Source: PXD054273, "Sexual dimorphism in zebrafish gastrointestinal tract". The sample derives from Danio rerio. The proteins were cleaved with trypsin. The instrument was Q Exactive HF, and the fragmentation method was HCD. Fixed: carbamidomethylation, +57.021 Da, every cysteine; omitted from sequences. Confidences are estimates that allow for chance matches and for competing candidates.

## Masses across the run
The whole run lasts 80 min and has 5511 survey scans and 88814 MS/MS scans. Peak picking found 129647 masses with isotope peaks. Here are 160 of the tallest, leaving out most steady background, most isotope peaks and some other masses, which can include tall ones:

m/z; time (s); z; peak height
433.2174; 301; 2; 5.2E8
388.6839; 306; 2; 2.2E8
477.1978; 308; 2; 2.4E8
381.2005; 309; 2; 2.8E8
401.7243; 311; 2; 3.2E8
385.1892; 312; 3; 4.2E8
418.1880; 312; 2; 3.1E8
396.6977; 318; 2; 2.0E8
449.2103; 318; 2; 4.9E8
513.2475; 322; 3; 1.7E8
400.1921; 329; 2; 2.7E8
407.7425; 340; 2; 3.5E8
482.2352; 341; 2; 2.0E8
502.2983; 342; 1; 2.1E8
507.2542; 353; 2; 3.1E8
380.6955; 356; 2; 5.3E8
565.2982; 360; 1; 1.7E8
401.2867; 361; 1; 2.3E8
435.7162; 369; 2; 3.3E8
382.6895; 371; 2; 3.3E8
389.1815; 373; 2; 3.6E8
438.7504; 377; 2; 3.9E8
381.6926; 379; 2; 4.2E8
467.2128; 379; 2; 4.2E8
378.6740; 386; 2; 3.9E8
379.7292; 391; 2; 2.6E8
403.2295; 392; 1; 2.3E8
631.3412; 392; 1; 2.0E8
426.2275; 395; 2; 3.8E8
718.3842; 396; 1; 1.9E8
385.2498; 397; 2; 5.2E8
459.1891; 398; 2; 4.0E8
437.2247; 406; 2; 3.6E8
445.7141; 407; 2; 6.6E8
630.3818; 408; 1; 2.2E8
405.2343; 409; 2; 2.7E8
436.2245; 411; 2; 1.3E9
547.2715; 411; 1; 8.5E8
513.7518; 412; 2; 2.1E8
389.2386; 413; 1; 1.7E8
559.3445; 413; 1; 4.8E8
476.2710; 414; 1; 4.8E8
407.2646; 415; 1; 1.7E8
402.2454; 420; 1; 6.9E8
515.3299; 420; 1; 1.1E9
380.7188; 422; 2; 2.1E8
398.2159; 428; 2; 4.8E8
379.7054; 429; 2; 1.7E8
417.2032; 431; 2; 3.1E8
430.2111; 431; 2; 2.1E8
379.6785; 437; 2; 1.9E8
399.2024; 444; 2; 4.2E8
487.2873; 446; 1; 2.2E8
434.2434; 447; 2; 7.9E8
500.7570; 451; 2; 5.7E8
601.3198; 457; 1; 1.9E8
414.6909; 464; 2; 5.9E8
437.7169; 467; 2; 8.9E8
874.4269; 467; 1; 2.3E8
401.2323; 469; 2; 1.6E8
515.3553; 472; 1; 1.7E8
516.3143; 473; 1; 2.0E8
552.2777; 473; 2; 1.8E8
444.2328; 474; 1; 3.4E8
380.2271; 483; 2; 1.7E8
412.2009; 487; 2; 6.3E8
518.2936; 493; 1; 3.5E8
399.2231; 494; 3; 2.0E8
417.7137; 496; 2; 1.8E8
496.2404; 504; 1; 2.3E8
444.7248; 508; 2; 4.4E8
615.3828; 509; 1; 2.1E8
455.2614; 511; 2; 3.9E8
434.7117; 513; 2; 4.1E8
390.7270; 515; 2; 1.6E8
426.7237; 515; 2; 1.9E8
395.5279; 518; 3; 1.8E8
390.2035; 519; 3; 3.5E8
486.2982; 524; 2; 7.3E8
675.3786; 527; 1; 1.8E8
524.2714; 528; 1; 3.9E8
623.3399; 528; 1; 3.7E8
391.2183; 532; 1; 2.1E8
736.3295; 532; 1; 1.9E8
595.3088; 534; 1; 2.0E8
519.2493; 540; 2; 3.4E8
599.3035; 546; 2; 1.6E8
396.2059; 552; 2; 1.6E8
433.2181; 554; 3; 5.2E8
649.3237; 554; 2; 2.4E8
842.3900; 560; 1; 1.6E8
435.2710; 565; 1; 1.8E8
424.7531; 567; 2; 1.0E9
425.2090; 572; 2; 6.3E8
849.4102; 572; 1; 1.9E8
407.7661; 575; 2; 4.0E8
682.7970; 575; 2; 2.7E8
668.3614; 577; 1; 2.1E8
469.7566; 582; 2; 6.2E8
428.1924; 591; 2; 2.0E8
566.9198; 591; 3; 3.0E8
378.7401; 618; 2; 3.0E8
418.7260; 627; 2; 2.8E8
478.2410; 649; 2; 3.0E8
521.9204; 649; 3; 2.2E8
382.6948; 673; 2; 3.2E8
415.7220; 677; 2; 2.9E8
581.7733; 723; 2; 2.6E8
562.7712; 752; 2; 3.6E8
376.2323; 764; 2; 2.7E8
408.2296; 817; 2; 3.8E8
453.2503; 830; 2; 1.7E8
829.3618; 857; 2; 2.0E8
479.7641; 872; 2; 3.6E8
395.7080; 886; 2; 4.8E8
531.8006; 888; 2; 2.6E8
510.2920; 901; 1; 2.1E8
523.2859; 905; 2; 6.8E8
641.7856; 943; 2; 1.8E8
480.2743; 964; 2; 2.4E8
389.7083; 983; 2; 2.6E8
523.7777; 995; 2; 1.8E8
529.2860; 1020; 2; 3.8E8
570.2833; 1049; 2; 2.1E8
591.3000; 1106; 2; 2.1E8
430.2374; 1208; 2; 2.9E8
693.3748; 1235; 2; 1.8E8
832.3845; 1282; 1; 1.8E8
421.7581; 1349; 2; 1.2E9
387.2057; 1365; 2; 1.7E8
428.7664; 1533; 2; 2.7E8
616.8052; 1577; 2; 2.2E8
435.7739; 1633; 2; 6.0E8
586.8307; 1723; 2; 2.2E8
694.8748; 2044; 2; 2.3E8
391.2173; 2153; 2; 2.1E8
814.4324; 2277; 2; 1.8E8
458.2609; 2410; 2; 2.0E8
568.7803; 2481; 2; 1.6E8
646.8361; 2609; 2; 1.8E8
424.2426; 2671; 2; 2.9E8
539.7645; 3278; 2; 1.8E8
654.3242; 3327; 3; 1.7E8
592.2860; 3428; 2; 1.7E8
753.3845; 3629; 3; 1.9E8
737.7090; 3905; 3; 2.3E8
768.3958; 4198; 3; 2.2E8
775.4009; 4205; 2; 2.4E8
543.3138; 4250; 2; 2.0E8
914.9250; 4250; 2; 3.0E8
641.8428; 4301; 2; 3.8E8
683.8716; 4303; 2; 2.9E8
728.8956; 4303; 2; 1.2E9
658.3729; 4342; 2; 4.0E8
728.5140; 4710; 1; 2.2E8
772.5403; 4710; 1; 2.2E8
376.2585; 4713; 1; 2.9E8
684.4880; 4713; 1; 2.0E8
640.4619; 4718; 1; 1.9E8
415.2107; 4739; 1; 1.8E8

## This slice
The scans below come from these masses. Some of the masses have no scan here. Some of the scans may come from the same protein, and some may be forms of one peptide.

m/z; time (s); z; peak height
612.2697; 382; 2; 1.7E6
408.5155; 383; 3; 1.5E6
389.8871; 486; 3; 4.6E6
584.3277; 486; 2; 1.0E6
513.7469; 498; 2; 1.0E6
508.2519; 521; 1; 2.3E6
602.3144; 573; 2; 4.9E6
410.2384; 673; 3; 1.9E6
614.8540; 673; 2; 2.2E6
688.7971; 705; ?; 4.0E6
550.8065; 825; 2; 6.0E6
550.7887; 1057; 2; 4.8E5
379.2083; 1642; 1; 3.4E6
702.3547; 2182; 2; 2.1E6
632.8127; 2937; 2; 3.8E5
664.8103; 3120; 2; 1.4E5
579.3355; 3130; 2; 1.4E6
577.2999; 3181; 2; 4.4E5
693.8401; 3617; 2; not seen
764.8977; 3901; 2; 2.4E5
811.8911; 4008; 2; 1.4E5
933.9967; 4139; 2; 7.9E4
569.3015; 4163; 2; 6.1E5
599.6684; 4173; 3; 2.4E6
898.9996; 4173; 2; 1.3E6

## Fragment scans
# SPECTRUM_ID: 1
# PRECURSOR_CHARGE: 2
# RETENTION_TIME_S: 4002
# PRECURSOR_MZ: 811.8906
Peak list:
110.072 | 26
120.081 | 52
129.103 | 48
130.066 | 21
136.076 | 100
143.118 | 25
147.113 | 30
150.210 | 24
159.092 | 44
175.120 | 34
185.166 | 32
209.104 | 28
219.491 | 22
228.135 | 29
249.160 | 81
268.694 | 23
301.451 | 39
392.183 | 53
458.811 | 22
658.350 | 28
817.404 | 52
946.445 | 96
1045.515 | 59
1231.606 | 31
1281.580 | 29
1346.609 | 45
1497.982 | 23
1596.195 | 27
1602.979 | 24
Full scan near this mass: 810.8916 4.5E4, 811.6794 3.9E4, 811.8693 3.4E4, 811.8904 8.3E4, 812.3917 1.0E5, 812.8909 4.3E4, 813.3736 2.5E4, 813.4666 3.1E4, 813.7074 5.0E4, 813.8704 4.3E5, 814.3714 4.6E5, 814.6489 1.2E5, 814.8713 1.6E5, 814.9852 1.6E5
Possible identities:
* IYDWVEANLDEQK (0.95)
Interpreted peaks:
147.113 → y1+
817.404 → y7+
946.445 → y8+
1045.515 → y9+
1231.606 → y10+
1346.609 → y11+
392.183 → b3+
129.103 → y1-H2O+
249.160 → a2+
228.135 → internal NL
136.076 → Y immonium
159.092 → W immonium

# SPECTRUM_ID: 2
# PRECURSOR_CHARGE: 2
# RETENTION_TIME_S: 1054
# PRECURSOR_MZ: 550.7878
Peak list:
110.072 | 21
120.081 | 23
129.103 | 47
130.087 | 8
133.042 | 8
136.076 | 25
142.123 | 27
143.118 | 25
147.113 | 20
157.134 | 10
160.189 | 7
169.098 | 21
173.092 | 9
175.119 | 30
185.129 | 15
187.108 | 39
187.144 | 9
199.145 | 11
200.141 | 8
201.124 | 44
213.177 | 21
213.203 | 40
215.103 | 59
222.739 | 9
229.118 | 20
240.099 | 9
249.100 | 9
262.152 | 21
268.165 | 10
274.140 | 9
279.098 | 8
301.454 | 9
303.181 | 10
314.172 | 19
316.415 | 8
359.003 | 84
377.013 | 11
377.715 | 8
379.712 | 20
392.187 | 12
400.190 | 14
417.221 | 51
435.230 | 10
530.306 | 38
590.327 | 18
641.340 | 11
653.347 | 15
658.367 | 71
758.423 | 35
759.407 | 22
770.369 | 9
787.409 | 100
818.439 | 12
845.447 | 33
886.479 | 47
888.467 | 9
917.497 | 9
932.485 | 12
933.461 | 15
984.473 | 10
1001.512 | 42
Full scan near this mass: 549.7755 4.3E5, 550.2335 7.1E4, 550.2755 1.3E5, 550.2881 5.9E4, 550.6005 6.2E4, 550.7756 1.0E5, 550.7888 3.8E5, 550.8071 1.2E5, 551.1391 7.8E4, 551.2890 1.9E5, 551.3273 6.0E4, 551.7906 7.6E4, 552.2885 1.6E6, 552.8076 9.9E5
Possible identities:
* VDVEQINQR (0.99)
Interpreted peaks:
175.119 → y1+
303.181 → y2+
417.221 → y3+
530.306 → y4+
658.367 → y5+
787.409 → y6+
886.479 → y7+
1001.512 → y8+
215.103 → b2+
314.172 → b3+
400.190 → y3-NH3+
641.340 → y5-NH3+
435.230 → y7-NH3++
984.473 → y8-NH3+
187.108 → a2+
201.124 → internal VE-CO
229.118 → internal VE

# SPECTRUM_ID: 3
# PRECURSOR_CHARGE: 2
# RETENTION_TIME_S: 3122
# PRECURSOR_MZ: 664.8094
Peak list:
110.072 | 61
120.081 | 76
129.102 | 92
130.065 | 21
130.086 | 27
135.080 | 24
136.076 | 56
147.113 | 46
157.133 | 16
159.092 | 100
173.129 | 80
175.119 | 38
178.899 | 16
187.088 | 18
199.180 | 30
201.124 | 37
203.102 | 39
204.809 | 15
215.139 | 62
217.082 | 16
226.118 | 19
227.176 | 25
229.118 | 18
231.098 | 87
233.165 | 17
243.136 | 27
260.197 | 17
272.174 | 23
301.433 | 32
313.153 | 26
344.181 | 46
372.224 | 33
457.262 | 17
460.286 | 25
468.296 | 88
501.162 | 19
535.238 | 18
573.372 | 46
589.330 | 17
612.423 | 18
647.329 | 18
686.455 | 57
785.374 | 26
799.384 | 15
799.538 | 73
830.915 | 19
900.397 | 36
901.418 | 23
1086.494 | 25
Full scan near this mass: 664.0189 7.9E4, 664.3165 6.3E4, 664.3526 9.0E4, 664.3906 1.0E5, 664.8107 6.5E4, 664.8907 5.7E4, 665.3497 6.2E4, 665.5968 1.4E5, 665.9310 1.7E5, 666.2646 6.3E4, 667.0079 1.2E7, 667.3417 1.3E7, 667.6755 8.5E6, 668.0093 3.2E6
Possible identities:
* ELWDSDDPVPR (0.99)
Interpreted peaks:
175.119 → y1+
272.174 → y2+
468.296 → y4+
1086.494 → y9+
243.136 → b2+
535.238 → y9-NH3++
215.139 → a2+
159.092 → W immonium

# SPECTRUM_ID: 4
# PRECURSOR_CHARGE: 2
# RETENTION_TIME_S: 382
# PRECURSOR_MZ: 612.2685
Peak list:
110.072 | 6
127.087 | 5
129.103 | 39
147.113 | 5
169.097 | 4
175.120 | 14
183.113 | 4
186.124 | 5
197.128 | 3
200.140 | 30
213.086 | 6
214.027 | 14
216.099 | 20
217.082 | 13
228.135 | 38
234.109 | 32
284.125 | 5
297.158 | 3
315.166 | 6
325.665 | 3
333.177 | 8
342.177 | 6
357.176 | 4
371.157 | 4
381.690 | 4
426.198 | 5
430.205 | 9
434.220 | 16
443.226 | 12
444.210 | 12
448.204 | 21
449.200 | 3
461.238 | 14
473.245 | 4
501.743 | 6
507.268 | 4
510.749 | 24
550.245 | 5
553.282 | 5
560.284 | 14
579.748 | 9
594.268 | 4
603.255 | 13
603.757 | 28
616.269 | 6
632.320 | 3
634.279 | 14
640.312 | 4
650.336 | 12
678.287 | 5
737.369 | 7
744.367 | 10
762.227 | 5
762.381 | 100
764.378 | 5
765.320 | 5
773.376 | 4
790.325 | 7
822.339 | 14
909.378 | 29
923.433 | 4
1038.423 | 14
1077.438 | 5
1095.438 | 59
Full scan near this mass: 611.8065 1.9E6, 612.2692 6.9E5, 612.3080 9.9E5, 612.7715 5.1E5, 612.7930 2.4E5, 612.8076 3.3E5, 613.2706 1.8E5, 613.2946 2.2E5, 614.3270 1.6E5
Possible identities:
* KGESGSEDCVR (0.99)
Interpreted peaks:
175.120 → y1+
434.220 → y3+
678.287 → y5+
765.320 → y6+
822.339 → y7+
909.378 → y8+
1038.423 → y9+
1095.438 → y10+
186.124 → b2+
315.166 → b3+
790.325 → b8+
1077.438 → y10-H2O+
169.097 → b2-NH3+
297.158 → b3-H2O+
603.255 → prec-H2O++
603.757 → prec-NH3++

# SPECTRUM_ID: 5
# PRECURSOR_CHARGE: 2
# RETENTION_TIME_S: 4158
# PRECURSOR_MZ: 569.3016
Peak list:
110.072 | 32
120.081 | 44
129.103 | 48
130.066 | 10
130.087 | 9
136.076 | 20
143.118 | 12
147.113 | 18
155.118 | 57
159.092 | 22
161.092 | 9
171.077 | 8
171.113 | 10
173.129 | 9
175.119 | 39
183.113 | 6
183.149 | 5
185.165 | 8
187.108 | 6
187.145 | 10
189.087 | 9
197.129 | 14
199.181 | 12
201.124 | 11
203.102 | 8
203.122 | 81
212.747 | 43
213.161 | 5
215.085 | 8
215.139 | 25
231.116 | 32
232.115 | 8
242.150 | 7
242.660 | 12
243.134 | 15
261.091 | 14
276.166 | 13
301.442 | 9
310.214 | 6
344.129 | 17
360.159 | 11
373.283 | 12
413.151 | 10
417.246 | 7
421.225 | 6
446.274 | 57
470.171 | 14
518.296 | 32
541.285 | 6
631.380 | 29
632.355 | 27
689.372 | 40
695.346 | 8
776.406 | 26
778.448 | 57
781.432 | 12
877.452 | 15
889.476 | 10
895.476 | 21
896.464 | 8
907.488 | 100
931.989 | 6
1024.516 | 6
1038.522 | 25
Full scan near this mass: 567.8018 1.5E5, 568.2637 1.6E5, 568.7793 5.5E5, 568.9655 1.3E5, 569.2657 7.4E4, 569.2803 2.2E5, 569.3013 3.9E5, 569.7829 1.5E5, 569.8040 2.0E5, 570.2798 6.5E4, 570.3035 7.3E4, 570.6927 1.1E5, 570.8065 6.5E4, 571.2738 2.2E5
Possible identities:
* VMEFLTLER (0.99)
Interpreted peaks:
175.119 → y1+
417.246 → y3+
518.296 → y4+
631.380 → y5+
778.448 → y6+
907.488 → y7+
1038.522 → y8+
231.116 → b2+
360.159 → b3+
889.476 → y7-H2O+
203.122 → a2+
120.081 → F immonium
Probable co-eluting peptide: CVTSGWGLTR, charge 2, m/z 568.78; its peaks: y2+ 276.166, y4+ 446.274, y5+ 632.355, y6+ 689.372, y7+ 776.406, y8+ 877.452

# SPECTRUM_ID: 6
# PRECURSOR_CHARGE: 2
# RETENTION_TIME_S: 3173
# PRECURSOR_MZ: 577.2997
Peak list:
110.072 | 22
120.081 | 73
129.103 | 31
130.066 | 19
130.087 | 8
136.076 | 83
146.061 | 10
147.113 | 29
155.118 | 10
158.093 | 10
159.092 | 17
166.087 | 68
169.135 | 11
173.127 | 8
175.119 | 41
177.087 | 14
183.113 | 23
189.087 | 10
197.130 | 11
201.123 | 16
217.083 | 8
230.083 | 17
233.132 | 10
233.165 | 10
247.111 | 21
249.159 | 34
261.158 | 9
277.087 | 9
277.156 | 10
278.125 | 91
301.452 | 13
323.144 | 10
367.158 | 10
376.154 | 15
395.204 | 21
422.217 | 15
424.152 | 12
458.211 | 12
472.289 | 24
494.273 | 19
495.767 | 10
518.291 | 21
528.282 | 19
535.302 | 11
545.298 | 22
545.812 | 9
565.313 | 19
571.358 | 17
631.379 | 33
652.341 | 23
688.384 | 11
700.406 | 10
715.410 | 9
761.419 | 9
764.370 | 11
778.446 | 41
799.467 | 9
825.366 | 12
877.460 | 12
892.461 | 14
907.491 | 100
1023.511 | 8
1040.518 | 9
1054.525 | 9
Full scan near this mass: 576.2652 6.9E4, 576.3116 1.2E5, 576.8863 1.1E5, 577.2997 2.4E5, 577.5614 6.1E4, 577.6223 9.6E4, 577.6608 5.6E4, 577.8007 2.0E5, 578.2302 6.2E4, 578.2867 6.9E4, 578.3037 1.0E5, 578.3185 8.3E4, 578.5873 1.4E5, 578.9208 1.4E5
Against scan 5, the neutral mass is about 16.00 Da heavier. Shared peaks include scan 5's y1+, y4+, y5+, y6+ and y7+. Shifted by that mass: scan 5's b2+ to 247.111, b3+ to 376.154, y8+ to 1054.525.
Possible identities:
* VM(+15.99)EFLTLER (0.99)
Interpreted peaks:
175.119 → y1+
518.291 → y4+
631.379 → y5+
778.446 → y6+
907.491 → y7+
1054.525 → y8+
247.111 → b2+
376.154 → b3+
158.093 → y1-NH3+
761.419 → y6-NH3+
183.113 → b2-CH4SO+
545.298 → prec-CH4SO++
424.152 → internal M(+15.99)EF
120.081 → F immonium

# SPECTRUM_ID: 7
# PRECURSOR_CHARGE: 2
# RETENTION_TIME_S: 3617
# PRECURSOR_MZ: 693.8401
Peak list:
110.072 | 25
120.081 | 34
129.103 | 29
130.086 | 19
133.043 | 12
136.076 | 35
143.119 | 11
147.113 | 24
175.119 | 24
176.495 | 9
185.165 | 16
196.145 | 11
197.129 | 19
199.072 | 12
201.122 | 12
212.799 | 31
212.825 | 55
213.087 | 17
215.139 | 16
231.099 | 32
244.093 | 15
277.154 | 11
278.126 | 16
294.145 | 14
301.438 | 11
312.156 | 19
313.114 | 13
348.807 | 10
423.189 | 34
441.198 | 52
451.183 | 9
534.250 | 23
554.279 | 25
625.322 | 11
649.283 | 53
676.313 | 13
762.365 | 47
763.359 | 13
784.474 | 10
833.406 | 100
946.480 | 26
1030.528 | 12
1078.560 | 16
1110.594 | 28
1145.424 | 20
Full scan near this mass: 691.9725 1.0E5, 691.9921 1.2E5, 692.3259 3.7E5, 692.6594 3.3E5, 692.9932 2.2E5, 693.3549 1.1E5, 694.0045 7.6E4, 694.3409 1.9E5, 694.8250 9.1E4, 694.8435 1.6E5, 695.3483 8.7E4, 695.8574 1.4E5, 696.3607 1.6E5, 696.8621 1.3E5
Possible identities:
* (-17.03)-QVTELAIDTEER (0.99)
Interpreted peaks:
175.119 → y1+
534.250 → y4+
649.283 → y5+
762.365 → y6+
833.406 → y7+
946.480 → y8+
312.156 → b3+
441.198 → b4+
554.279 → b5+
625.322 → b6+
294.145 → b3-H2O+
423.189 → b4-H2O+
201.122 → internal VT
213.087 → internal TE-H2O
231.099 → internal TE

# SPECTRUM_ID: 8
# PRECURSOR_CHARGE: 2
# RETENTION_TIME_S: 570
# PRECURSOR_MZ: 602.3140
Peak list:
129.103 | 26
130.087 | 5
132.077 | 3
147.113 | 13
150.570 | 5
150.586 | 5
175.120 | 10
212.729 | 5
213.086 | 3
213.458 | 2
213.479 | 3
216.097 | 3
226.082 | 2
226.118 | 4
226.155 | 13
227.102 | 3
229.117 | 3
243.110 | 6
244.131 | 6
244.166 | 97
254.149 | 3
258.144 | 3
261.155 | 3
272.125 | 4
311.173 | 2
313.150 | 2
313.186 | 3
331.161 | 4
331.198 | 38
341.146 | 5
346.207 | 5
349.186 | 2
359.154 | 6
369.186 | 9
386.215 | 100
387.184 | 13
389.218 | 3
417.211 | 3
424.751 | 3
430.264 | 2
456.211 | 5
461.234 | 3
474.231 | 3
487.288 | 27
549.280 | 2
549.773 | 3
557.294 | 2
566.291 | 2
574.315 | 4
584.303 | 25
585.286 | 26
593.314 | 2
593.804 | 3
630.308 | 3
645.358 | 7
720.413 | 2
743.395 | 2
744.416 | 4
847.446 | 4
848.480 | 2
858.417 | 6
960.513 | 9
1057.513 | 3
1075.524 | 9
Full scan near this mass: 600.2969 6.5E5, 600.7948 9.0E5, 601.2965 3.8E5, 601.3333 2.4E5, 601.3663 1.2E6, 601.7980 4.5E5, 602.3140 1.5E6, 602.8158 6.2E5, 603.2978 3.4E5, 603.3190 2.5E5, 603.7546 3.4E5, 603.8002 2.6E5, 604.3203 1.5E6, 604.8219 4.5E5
Possible identities:
* KDSEVALDAQK (0.99)
Interpreted peaks:
147.113 → y1+
346.207 → y3+
461.234 → y4+
574.315 → y5+
645.358 → y6+
744.416 → y7+
960.513 → y9+
1075.524 → y10+
244.131 → b2+
331.161 → b3+
630.308 → b6+
743.395 → b7+
858.417 → b8+
1057.513 → b10+
129.103 → y1-H2O+
130.087 → y1-NH3+
258.144 → y2-NH3+
557.294 → y5-NH3+
226.118 → b2-H2O+
227.102 → b2-NH3+
313.150 → b3-H2O+
593.314 → prec-H2O++
593.804 → prec-NH3++

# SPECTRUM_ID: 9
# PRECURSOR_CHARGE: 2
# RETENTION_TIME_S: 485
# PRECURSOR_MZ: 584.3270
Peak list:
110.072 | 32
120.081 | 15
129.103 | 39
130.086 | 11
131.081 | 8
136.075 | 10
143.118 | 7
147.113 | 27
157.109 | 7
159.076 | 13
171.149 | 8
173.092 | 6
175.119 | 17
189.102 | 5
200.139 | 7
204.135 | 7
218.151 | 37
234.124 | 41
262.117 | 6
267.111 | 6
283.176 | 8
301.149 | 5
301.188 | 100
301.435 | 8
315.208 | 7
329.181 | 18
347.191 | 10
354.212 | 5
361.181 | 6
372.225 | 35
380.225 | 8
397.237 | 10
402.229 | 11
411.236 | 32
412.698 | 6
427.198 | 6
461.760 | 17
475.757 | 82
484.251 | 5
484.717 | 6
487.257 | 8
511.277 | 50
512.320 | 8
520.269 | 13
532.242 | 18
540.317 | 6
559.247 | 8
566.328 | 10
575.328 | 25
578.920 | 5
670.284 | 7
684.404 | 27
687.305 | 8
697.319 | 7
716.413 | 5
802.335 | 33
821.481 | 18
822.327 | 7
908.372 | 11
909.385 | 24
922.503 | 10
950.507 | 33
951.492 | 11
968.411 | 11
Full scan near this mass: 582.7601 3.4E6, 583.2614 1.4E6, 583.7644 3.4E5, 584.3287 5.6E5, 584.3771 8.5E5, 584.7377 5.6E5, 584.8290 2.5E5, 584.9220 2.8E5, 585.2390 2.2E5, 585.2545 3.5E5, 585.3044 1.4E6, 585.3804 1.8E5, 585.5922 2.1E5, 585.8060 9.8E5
Possible identities:
* RLIEATHEAK (0.99)
Interpreted peaks:
147.113 → y1+
218.151 → y2+
347.191 → y3+
484.251 → y4+
512.320 → b4+
684.404 → b6+
411.236 → b7++
950.507 → b8+
475.757 → b8++
511.277 → b9++
129.103 → y1-H2O+
130.086 → y1-NH3+
200.139 → y2-H2O+
329.181 → y3-H2O+
566.328 → b5-NH3+
283.176 → b5-H2O++
402.229 → b7-H2O++
575.328 → prec-H2O++
173.092 → internal AT
267.111 → internal HE
110.072 → H immonium

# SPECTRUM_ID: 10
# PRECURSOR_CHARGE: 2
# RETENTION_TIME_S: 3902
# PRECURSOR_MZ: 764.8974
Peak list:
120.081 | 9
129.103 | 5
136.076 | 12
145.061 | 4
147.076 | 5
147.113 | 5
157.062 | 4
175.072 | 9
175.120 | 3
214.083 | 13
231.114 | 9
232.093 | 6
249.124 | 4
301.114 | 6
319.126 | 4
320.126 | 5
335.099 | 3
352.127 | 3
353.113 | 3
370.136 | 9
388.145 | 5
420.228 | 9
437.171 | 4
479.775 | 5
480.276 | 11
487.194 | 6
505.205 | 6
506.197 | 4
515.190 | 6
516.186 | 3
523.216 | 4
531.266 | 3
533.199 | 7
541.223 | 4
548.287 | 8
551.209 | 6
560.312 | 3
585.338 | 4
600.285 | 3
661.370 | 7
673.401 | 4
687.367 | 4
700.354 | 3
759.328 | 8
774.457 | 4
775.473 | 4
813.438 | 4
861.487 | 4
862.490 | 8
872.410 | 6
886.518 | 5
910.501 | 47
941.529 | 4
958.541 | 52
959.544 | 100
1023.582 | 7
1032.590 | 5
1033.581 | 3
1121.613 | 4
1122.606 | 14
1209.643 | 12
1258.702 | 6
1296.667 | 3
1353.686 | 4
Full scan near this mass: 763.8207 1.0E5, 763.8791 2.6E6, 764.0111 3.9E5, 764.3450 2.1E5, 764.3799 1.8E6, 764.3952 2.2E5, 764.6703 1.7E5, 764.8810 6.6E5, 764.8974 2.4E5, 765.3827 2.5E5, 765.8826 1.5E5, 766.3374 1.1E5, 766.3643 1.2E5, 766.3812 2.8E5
Possible identities:
* SCGSLLPEVPLAER as its M+1 isotope (0.50)
* other (0.50)
Interpreted peaks:
175.120 → y1+
585.338 → y5+
813.438 → y7+
910.501 → y8+
1023.582 → y9+
505.205 → b5+
1353.686 → b13+
487.194 → b5-H2O+
600.285 → b6-H2O+

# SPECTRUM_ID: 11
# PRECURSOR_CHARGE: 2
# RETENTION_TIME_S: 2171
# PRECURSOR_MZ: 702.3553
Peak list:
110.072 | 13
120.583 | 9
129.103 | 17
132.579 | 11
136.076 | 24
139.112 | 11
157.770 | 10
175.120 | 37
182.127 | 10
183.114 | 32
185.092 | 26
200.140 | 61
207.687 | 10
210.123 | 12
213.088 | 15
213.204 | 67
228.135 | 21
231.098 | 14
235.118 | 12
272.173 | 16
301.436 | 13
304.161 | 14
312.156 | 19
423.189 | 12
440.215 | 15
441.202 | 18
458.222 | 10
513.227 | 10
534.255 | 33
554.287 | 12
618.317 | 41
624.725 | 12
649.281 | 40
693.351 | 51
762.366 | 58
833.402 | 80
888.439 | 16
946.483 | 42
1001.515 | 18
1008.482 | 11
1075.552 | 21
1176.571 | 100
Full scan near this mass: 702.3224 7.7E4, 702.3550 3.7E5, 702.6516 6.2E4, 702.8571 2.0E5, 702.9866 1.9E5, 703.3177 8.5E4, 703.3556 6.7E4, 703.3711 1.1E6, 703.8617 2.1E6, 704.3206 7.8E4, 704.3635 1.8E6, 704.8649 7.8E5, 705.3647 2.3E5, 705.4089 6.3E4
Compared with scan 7, the neutral mass is about 17.03 Da heavier. Recurring here: that scan's y1+, y4+, y5+, y6+, y7+ and y8+. Moved by the same mass: that scan's b4+ to 458.222.
Possible identities:
* QVTELAIDTEER (0.99)
Interpreted peaks:
175.120 → y1+
304.161 → y2+
534.255 → y4+
649.281 → y5+
762.366 → y6+
833.402 → y7+
946.483 → y8+
1176.571 → y10+
228.135 → b2+
458.222 → b4+
210.123 → b2-H2O+
312.156 → b3-NH3+
440.215 → b4-H2O+
441.202 → b4-NH3+
554.287 → b5-NH3+
200.140 → a2+
693.351 → prec-H2O++
213.088 → internal TE-H2O
231.098 → internal TE

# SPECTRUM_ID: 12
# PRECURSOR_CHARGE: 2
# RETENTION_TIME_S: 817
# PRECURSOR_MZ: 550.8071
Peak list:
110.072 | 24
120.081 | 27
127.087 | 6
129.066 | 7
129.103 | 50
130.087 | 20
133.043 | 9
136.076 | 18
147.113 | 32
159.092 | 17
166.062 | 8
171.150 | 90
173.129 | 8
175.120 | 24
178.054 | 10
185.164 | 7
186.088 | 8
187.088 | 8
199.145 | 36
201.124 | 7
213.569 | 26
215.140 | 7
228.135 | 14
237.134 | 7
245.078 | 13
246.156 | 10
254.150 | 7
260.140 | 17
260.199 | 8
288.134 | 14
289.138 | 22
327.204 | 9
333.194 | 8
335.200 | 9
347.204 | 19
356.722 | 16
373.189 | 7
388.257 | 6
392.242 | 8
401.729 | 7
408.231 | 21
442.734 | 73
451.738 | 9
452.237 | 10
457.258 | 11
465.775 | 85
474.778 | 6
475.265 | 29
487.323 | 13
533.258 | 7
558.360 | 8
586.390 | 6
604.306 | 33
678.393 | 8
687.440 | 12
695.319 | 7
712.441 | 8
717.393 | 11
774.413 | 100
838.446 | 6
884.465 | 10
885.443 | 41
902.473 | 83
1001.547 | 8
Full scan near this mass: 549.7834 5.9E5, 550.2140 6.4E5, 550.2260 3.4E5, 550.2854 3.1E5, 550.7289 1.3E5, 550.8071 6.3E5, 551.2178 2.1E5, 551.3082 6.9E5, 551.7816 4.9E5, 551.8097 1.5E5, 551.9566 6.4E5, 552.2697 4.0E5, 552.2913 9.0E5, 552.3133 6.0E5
Possible identities:
* VVQGLEQTAR (0.99)
Interpreted peaks:
175.120 → y1+
246.156 → y2+
347.204 → y3+
475.265 → y4+
604.306 → y5+
717.393 → y6+
774.413 → y7+
902.473 → y8+
451.738 → y8++
1001.547 → y9+
199.145 → b2+
327.204 → b3+
457.258 → y4-H2O+
884.465 → y8-H2O+
885.443 → y8-NH3+
442.734 → y8-H2O++
171.150 → a2+
186.088 → internal QG
228.135 → internal VQ
452.237 → y8++ isotope

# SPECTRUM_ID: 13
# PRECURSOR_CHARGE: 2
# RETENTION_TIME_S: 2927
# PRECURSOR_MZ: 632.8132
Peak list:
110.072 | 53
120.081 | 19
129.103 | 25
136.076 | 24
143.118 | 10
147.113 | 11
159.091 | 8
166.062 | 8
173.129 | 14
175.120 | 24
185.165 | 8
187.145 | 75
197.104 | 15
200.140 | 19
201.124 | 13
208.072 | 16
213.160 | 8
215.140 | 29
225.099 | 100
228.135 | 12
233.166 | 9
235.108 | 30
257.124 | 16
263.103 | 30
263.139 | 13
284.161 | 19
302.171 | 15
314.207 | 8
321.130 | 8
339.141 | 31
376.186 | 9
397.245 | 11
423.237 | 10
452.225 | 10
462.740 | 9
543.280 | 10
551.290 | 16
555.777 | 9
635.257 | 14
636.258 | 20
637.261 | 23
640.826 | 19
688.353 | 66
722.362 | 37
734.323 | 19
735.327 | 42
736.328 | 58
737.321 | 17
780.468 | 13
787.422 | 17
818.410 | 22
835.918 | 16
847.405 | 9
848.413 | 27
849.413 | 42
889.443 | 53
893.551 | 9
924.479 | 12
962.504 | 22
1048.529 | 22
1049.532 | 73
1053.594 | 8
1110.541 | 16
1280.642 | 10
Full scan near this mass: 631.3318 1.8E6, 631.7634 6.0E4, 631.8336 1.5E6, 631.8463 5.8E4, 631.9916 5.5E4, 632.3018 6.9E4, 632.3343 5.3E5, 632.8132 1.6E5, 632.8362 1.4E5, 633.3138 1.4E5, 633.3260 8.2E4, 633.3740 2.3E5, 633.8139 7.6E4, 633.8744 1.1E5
Possible identities:
* DFIAEGIDQTR (0.45)
* other (0.55)
Interpreted peaks:
175.120 → y1+
818.410 → y7+
889.443 → y8+
263.103 → b2+
376.186 → b3+
235.108 → a2+
120.081 → F immonium

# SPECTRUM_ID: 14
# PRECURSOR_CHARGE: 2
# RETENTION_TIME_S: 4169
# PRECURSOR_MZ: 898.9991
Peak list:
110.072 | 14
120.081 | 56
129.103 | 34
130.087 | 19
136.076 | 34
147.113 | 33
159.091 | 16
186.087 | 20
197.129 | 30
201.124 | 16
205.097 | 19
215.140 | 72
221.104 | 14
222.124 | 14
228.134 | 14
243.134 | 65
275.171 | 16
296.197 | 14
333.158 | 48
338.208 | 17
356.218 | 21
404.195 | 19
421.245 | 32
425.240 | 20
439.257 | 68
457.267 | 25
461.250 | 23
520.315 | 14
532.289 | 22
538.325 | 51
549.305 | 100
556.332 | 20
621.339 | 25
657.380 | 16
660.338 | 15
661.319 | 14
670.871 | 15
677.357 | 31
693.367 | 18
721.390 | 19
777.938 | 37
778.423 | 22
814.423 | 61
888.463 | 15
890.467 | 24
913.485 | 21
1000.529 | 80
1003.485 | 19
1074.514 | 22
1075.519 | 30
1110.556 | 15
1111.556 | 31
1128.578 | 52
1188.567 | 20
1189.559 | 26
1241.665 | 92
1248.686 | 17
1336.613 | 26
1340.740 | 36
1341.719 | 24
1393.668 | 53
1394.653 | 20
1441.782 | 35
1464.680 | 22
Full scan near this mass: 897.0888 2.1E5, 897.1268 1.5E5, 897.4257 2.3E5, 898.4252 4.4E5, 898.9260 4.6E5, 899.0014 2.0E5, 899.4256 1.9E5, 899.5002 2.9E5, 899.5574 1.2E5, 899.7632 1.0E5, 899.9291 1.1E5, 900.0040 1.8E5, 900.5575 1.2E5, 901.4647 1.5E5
Possible identities:
* EILTVLQSVHQPTGFK (0.99)
Interpreted peaks:
147.113 → y1+
549.305 → y5+
677.357 → y6+
814.423 → y7+
913.485 → y8+
1000.529 → y9+
1128.578 → y10+
1241.665 → y11+
621.339 → y11++
1340.740 → y12+
670.871 → y12++
1441.782 → y13+
721.390 → y13++
777.938 → y14++
243.134 → b2+
356.218 → b3+
457.267 → b4+
556.332 → b5+
1248.686 → b11+
129.103 → y1-H2O+
130.087 → y1-NH3+
660.338 → y6-NH3+
1110.556 → y10-H2O+
1111.556 → y10-NH3+
338.208 → b3-H2O+
439.257 → b4-H2O+
538.325 → b5-H2O+
215.140 → a2+
201.124 → internal TV
110.072 → H immonium
120.081 → F immonium
Probable co-eluting peptide: FGQAGFNADVQEAWQK, charge 2, m/z 898.42; its peaks: b2+ 205.097, y2+ 275.171, b3+ 333.158, b4+ 404.195, y3+ 461.250, y4+ 532.289, y7+ 888.463, y8+ 1003.485, y10+ 1188.567

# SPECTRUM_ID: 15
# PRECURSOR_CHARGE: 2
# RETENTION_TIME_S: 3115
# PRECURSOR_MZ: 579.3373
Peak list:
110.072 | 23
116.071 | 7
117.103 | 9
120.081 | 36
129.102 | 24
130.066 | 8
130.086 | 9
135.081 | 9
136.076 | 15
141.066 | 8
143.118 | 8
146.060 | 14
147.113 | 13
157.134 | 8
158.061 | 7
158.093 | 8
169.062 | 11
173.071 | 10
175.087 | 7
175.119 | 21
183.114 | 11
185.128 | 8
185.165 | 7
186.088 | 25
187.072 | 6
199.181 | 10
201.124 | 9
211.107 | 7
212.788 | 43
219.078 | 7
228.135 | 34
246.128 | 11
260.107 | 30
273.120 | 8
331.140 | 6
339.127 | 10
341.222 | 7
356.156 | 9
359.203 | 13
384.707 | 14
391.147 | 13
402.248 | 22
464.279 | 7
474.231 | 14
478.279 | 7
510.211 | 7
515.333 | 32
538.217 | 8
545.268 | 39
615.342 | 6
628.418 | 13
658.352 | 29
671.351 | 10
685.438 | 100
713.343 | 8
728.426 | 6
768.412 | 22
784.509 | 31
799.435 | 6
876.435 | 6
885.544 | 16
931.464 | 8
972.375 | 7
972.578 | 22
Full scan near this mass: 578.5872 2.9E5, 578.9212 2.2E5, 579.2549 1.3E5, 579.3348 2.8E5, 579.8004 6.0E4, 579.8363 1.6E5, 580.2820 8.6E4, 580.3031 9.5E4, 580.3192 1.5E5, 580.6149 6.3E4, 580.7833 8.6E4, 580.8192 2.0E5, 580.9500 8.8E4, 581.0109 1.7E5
Possible identities:
* ANSTVGILGLGR (0.99)
Interpreted peaks:
175.119 → y1+
402.248 → y4+
515.333 → y5+
628.418 → y6+
685.438 → y7+
784.509 → y8+
885.544 → y9+
972.578 → y10+
186.088 → b2+
273.120 → b3+
478.279 → y10-NH3++
169.062 → b2-NH3+
356.156 → b4-H2O+
158.093 → a2+
228.135 → internal GLG
341.222 → internal GILG

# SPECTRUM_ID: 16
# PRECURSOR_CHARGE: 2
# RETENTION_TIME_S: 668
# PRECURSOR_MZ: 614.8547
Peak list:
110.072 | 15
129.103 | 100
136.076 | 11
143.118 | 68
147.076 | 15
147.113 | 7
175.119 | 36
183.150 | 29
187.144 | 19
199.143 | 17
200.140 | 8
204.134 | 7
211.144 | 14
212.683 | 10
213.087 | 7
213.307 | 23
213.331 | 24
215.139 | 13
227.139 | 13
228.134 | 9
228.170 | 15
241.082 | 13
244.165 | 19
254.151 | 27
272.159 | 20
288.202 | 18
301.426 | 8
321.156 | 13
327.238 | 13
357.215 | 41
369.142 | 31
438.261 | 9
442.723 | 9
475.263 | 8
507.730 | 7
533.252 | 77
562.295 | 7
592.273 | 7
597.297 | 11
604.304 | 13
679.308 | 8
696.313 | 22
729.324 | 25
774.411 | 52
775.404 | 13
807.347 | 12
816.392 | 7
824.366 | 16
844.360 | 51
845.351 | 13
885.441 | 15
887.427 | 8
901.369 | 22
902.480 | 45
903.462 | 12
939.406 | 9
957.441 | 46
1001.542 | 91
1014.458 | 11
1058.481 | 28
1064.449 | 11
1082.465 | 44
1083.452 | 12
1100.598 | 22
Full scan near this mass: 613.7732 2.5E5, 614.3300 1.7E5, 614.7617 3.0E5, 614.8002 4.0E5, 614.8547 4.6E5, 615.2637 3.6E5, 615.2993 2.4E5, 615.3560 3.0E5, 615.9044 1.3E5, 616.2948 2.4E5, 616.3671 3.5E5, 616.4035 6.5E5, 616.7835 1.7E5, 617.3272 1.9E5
Relative to scan 12, the neutral mass is about 128.10 Da heavier. Recurring here: that scan's y1+, y4+, y5+, y7+, y8+ and y9+. Shifted by that mass: that scan's b2+ to 327.238 (b3+ here).
Possible identities:
* KVVQGLEQTAR (0.99)
Interpreted peaks:
175.119 → y1+
475.263 → y4+
604.304 → y5+
774.411 → y7+
902.480 → y8+
1001.542 → y9+
1100.598 → y10+
228.170 → b2+
327.238 → b3+
885.441 → y8-NH3+
211.144 → b2-NH3+

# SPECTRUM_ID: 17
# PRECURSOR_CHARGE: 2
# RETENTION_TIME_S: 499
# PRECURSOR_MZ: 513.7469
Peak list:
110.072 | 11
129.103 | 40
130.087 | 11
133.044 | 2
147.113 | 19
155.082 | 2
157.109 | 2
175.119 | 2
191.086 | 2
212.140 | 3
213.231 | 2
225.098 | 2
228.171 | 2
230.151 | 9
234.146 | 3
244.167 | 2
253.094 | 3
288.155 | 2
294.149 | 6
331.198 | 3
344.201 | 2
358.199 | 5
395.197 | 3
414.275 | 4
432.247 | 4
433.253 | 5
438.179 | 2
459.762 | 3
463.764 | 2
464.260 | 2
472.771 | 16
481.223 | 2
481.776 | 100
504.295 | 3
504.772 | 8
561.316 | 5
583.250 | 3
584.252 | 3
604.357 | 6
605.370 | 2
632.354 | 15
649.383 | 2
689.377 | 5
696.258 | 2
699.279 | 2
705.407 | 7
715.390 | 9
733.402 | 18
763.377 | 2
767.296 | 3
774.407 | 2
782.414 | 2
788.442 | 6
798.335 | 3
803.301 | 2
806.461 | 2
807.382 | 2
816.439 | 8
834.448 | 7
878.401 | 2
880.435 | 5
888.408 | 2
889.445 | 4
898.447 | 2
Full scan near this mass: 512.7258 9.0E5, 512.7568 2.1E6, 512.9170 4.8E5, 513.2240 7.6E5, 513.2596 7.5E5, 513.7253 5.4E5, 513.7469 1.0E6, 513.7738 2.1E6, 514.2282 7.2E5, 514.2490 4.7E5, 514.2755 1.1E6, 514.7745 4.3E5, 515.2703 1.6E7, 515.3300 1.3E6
Possible identities:
* HDNAEEALK (0.90)
Interpreted peaks:
147.113 → y1+
774.407 → y7+
253.094 → b2+
438.179 → b4+
696.258 → b6+
767.296 → b7+
129.103 → y1-H2O+
130.087 → y1-NH3+
225.098 → a2+
110.072 → H immonium

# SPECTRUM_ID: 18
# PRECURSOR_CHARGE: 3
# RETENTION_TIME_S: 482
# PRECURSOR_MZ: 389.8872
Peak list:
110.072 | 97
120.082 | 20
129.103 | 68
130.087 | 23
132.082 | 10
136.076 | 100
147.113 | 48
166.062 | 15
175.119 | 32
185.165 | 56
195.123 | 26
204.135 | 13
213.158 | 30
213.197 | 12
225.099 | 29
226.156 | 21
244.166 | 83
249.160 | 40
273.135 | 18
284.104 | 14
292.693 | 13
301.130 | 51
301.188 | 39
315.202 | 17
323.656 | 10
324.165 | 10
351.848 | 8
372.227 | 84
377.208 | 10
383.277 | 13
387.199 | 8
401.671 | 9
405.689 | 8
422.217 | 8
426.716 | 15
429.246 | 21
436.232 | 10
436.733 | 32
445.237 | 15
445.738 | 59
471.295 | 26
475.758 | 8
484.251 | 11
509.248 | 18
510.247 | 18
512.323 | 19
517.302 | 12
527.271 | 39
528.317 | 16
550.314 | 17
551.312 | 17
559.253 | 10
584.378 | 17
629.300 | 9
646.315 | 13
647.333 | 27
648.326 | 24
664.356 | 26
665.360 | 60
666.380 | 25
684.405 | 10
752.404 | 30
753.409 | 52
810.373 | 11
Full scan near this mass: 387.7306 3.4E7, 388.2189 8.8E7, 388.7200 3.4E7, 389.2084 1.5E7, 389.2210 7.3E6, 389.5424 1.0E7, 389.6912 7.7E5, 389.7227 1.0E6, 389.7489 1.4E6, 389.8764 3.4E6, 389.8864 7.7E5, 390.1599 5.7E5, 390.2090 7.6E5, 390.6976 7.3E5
Same neutral mass as scan 9, in a different charge state and at about the same time. The peaks in common include that scan's b4+, b6+, b8++, y1+ and y4+.
Possible identities:
* RLIEATHEAK (0.90)
Interpreted peaks:
147.113 → y1+
484.251 → y4+
383.277 → b3+
512.323 → b4+
684.405 → b6+
475.758 → b8++
129.103 → y1-H2O+
130.087 → y1-NH3+
110.072 → H immonium
Probable co-eluting peptide: IYHSHVNAPK, charge 3, m/z 389.21; its peaks: y2+ 244.166, y3+ 315.202, y4+ 429.246, y5+ 528.317, y7+ 752.404

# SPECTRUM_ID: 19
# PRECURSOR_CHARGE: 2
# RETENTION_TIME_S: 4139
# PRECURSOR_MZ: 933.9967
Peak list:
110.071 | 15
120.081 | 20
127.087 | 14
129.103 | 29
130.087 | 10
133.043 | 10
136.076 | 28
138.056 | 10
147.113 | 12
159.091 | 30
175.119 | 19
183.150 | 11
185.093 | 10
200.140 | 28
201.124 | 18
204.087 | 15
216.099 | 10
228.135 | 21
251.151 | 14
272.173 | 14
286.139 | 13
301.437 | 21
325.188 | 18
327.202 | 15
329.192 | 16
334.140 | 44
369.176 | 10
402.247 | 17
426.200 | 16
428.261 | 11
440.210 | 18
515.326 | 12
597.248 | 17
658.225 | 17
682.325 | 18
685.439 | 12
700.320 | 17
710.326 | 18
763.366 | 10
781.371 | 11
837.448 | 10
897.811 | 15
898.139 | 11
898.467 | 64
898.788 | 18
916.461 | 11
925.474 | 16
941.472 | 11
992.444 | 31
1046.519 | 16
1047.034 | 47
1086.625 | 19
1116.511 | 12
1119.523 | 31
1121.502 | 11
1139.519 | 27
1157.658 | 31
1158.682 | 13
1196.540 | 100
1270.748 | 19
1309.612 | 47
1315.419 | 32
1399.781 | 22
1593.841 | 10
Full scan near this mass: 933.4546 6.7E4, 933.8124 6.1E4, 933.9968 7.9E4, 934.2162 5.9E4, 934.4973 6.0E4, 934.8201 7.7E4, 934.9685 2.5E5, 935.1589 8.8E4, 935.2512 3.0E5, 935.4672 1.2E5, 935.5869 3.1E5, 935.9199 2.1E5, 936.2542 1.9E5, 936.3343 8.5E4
Compared with scan 15, the neutral mass is about 709.32 Da heavier. Recurring here: scan 15's y1+, y4+, y5+ and y7+.
Possible identities:
* LCGHELANSTVGILGLGR (0.99)
Interpreted peaks:
175.119 → y1+
402.247 → y4+
515.326 → y5+
685.439 → y7+
1086.625 → y11+
1157.658 → y12+
1270.748 → y13+
1399.781 → y14+
1593.841 → y16+
597.248 → b5+
710.326 → b6+
781.371 → b7+
763.366 → b7-H2O+
925.474 → prec-NH3++
110.071 → H immonium
133.043 → C(cam) immonium

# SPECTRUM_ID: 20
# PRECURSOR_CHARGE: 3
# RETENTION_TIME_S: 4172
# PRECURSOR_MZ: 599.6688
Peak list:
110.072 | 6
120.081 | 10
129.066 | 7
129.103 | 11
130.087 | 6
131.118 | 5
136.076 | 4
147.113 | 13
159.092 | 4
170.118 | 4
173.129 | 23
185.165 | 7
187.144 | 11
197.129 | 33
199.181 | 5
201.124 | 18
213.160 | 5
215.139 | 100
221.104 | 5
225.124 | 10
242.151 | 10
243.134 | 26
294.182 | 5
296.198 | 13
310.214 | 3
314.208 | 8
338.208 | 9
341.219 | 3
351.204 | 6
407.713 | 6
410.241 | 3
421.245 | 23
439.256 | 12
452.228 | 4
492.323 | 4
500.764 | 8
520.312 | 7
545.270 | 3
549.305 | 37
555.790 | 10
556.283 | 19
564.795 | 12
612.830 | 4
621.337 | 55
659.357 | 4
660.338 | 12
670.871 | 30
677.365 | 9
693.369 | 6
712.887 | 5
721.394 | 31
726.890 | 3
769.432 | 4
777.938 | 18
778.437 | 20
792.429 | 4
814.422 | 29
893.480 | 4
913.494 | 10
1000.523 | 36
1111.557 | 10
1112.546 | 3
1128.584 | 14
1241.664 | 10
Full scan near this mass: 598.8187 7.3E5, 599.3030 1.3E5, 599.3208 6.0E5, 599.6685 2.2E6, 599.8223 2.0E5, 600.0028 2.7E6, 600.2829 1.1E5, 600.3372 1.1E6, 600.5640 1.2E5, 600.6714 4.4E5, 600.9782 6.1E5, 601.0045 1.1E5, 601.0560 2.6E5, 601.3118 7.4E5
Same neutral mass as scan 14, at another charge and at about the same time. The peaks in common include scan 14's y8+, y9+, y10+, y11+, y11++, y12++, y13++ and y14++.
Possible identities:
* EILTVLQSVHQPTGFK (0.99)
Interpreted peaks:
147.113 → y1+
294.182 → y2+
351.204 → y3+
549.305 → y5+
677.365 → y6+
814.422 → y7+
407.713 → y7++
913.494 → y8+
1000.523 → y9+
500.764 → y9++
1128.584 → y10+
564.795 → y10++
1241.664 → y11+
621.337 → y11++
670.871 → y12++
721.394 → y13++
777.938 → y14++
243.134 → b2+
129.103 → y1-H2O+
130.087 → y1-NH3+
659.357 → y6-H2O+
660.338 → y6-NH3+
1111.557 → y10-NH3+
555.790 → y10-H2O++
556.283 → y10-NH3++
712.887 → y13-NH3++
225.124 → b2-H2O+
338.208 → b3-H2O+
439.256 → b4-H2O+
215.139 → a2+
173.129 → internal TV-CO
185.165 → internal VL-CO
201.124 → internal TV
213.160 → internal VL
242.151 → internal LQ
296.198 → internal LTV-H2O
314.208 → internal LTV
341.219 → internal VLQ
452.228 → internal QSVH
110.072 → H immonium
120.081 → F immonium
778.437 → y14++ isotope

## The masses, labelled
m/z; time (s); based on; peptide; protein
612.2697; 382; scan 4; KGESGSEDCVR; iars1
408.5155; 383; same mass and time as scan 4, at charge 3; KGESGSEDCVR; iars1
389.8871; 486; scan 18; RLIEATHEAK; grhprb
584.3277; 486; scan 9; RLIEATHEAK; grhprb
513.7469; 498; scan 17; HDNAEEALK; lrpprc
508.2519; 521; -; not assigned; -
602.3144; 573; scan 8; KDSEVALDAQK; lrpprc
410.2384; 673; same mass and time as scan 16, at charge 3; KVVQGLEQTAR; tsn
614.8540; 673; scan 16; KVVQGLEQTAR; tsn
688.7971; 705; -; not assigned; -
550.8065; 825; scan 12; VVQGLEQTAR; tsn
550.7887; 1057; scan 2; VDVEQINQR; eif4g1a
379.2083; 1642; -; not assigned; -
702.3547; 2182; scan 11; QVTELAIDTEER; eif4g1a
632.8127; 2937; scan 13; DFIAEGIDQTR (only a guess); iars1, if the peptide is right
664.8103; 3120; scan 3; ELWDSDDPVPR; grhprb
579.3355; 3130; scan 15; ANSTVGILGLGR; grhprb
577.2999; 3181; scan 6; VM(+15.99)EFLTLER; lrpprc
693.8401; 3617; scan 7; (-17.03)-QVTELAIDTEER; eif4g1a
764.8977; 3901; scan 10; SCGSLLPEVPLAER as its M+1 isotope (uncertain); lrpprc, if the peptide is right
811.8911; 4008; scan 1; IYDWVEANLDEQK; eif4g1a
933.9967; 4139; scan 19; LCGHELANSTVGILGLGR; grhprb
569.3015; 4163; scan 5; VMEFLTLER; lrpprc
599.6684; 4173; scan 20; EILTVLQSVHQPTGFK; tsn
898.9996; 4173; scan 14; EILTVLQSVHQPTGFK; tsn

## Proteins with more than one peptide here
- Scans 1, 2, 7 and 11: 3 peptides of Eukaryotic translation initiation factor 4 gamma 1a isoform X1 (eif4g1a, A0A8M3B020). These scans cover residues 805-816, 1501-1513 and 1540-1548 of its 1640 residues.
- Scans 3, 9, 15, 18 and 19: 4 peptides of Glyoxylate reductase/hydroxypyruvate reductase (grhprb, F1QYH7). These scans cover residues 55-65, 158-167 and 179-196 of its 361 residues.
- Scans 5, 6, 8 and 17: 3 peptides of Leucine-rich PPR motif-containing protein, mitochondrial (lrpprc, A0A8N1TT16). These scans cover residues 751-759, 767-777 and 904-912 of its 1436 residues. Scan 10 may belong here too.
- Scans 12, 14, 16 and 20: 3 peptides of Translin (tsn, Q4V9N1). These scans cover residues 26-52 of its 227 residues.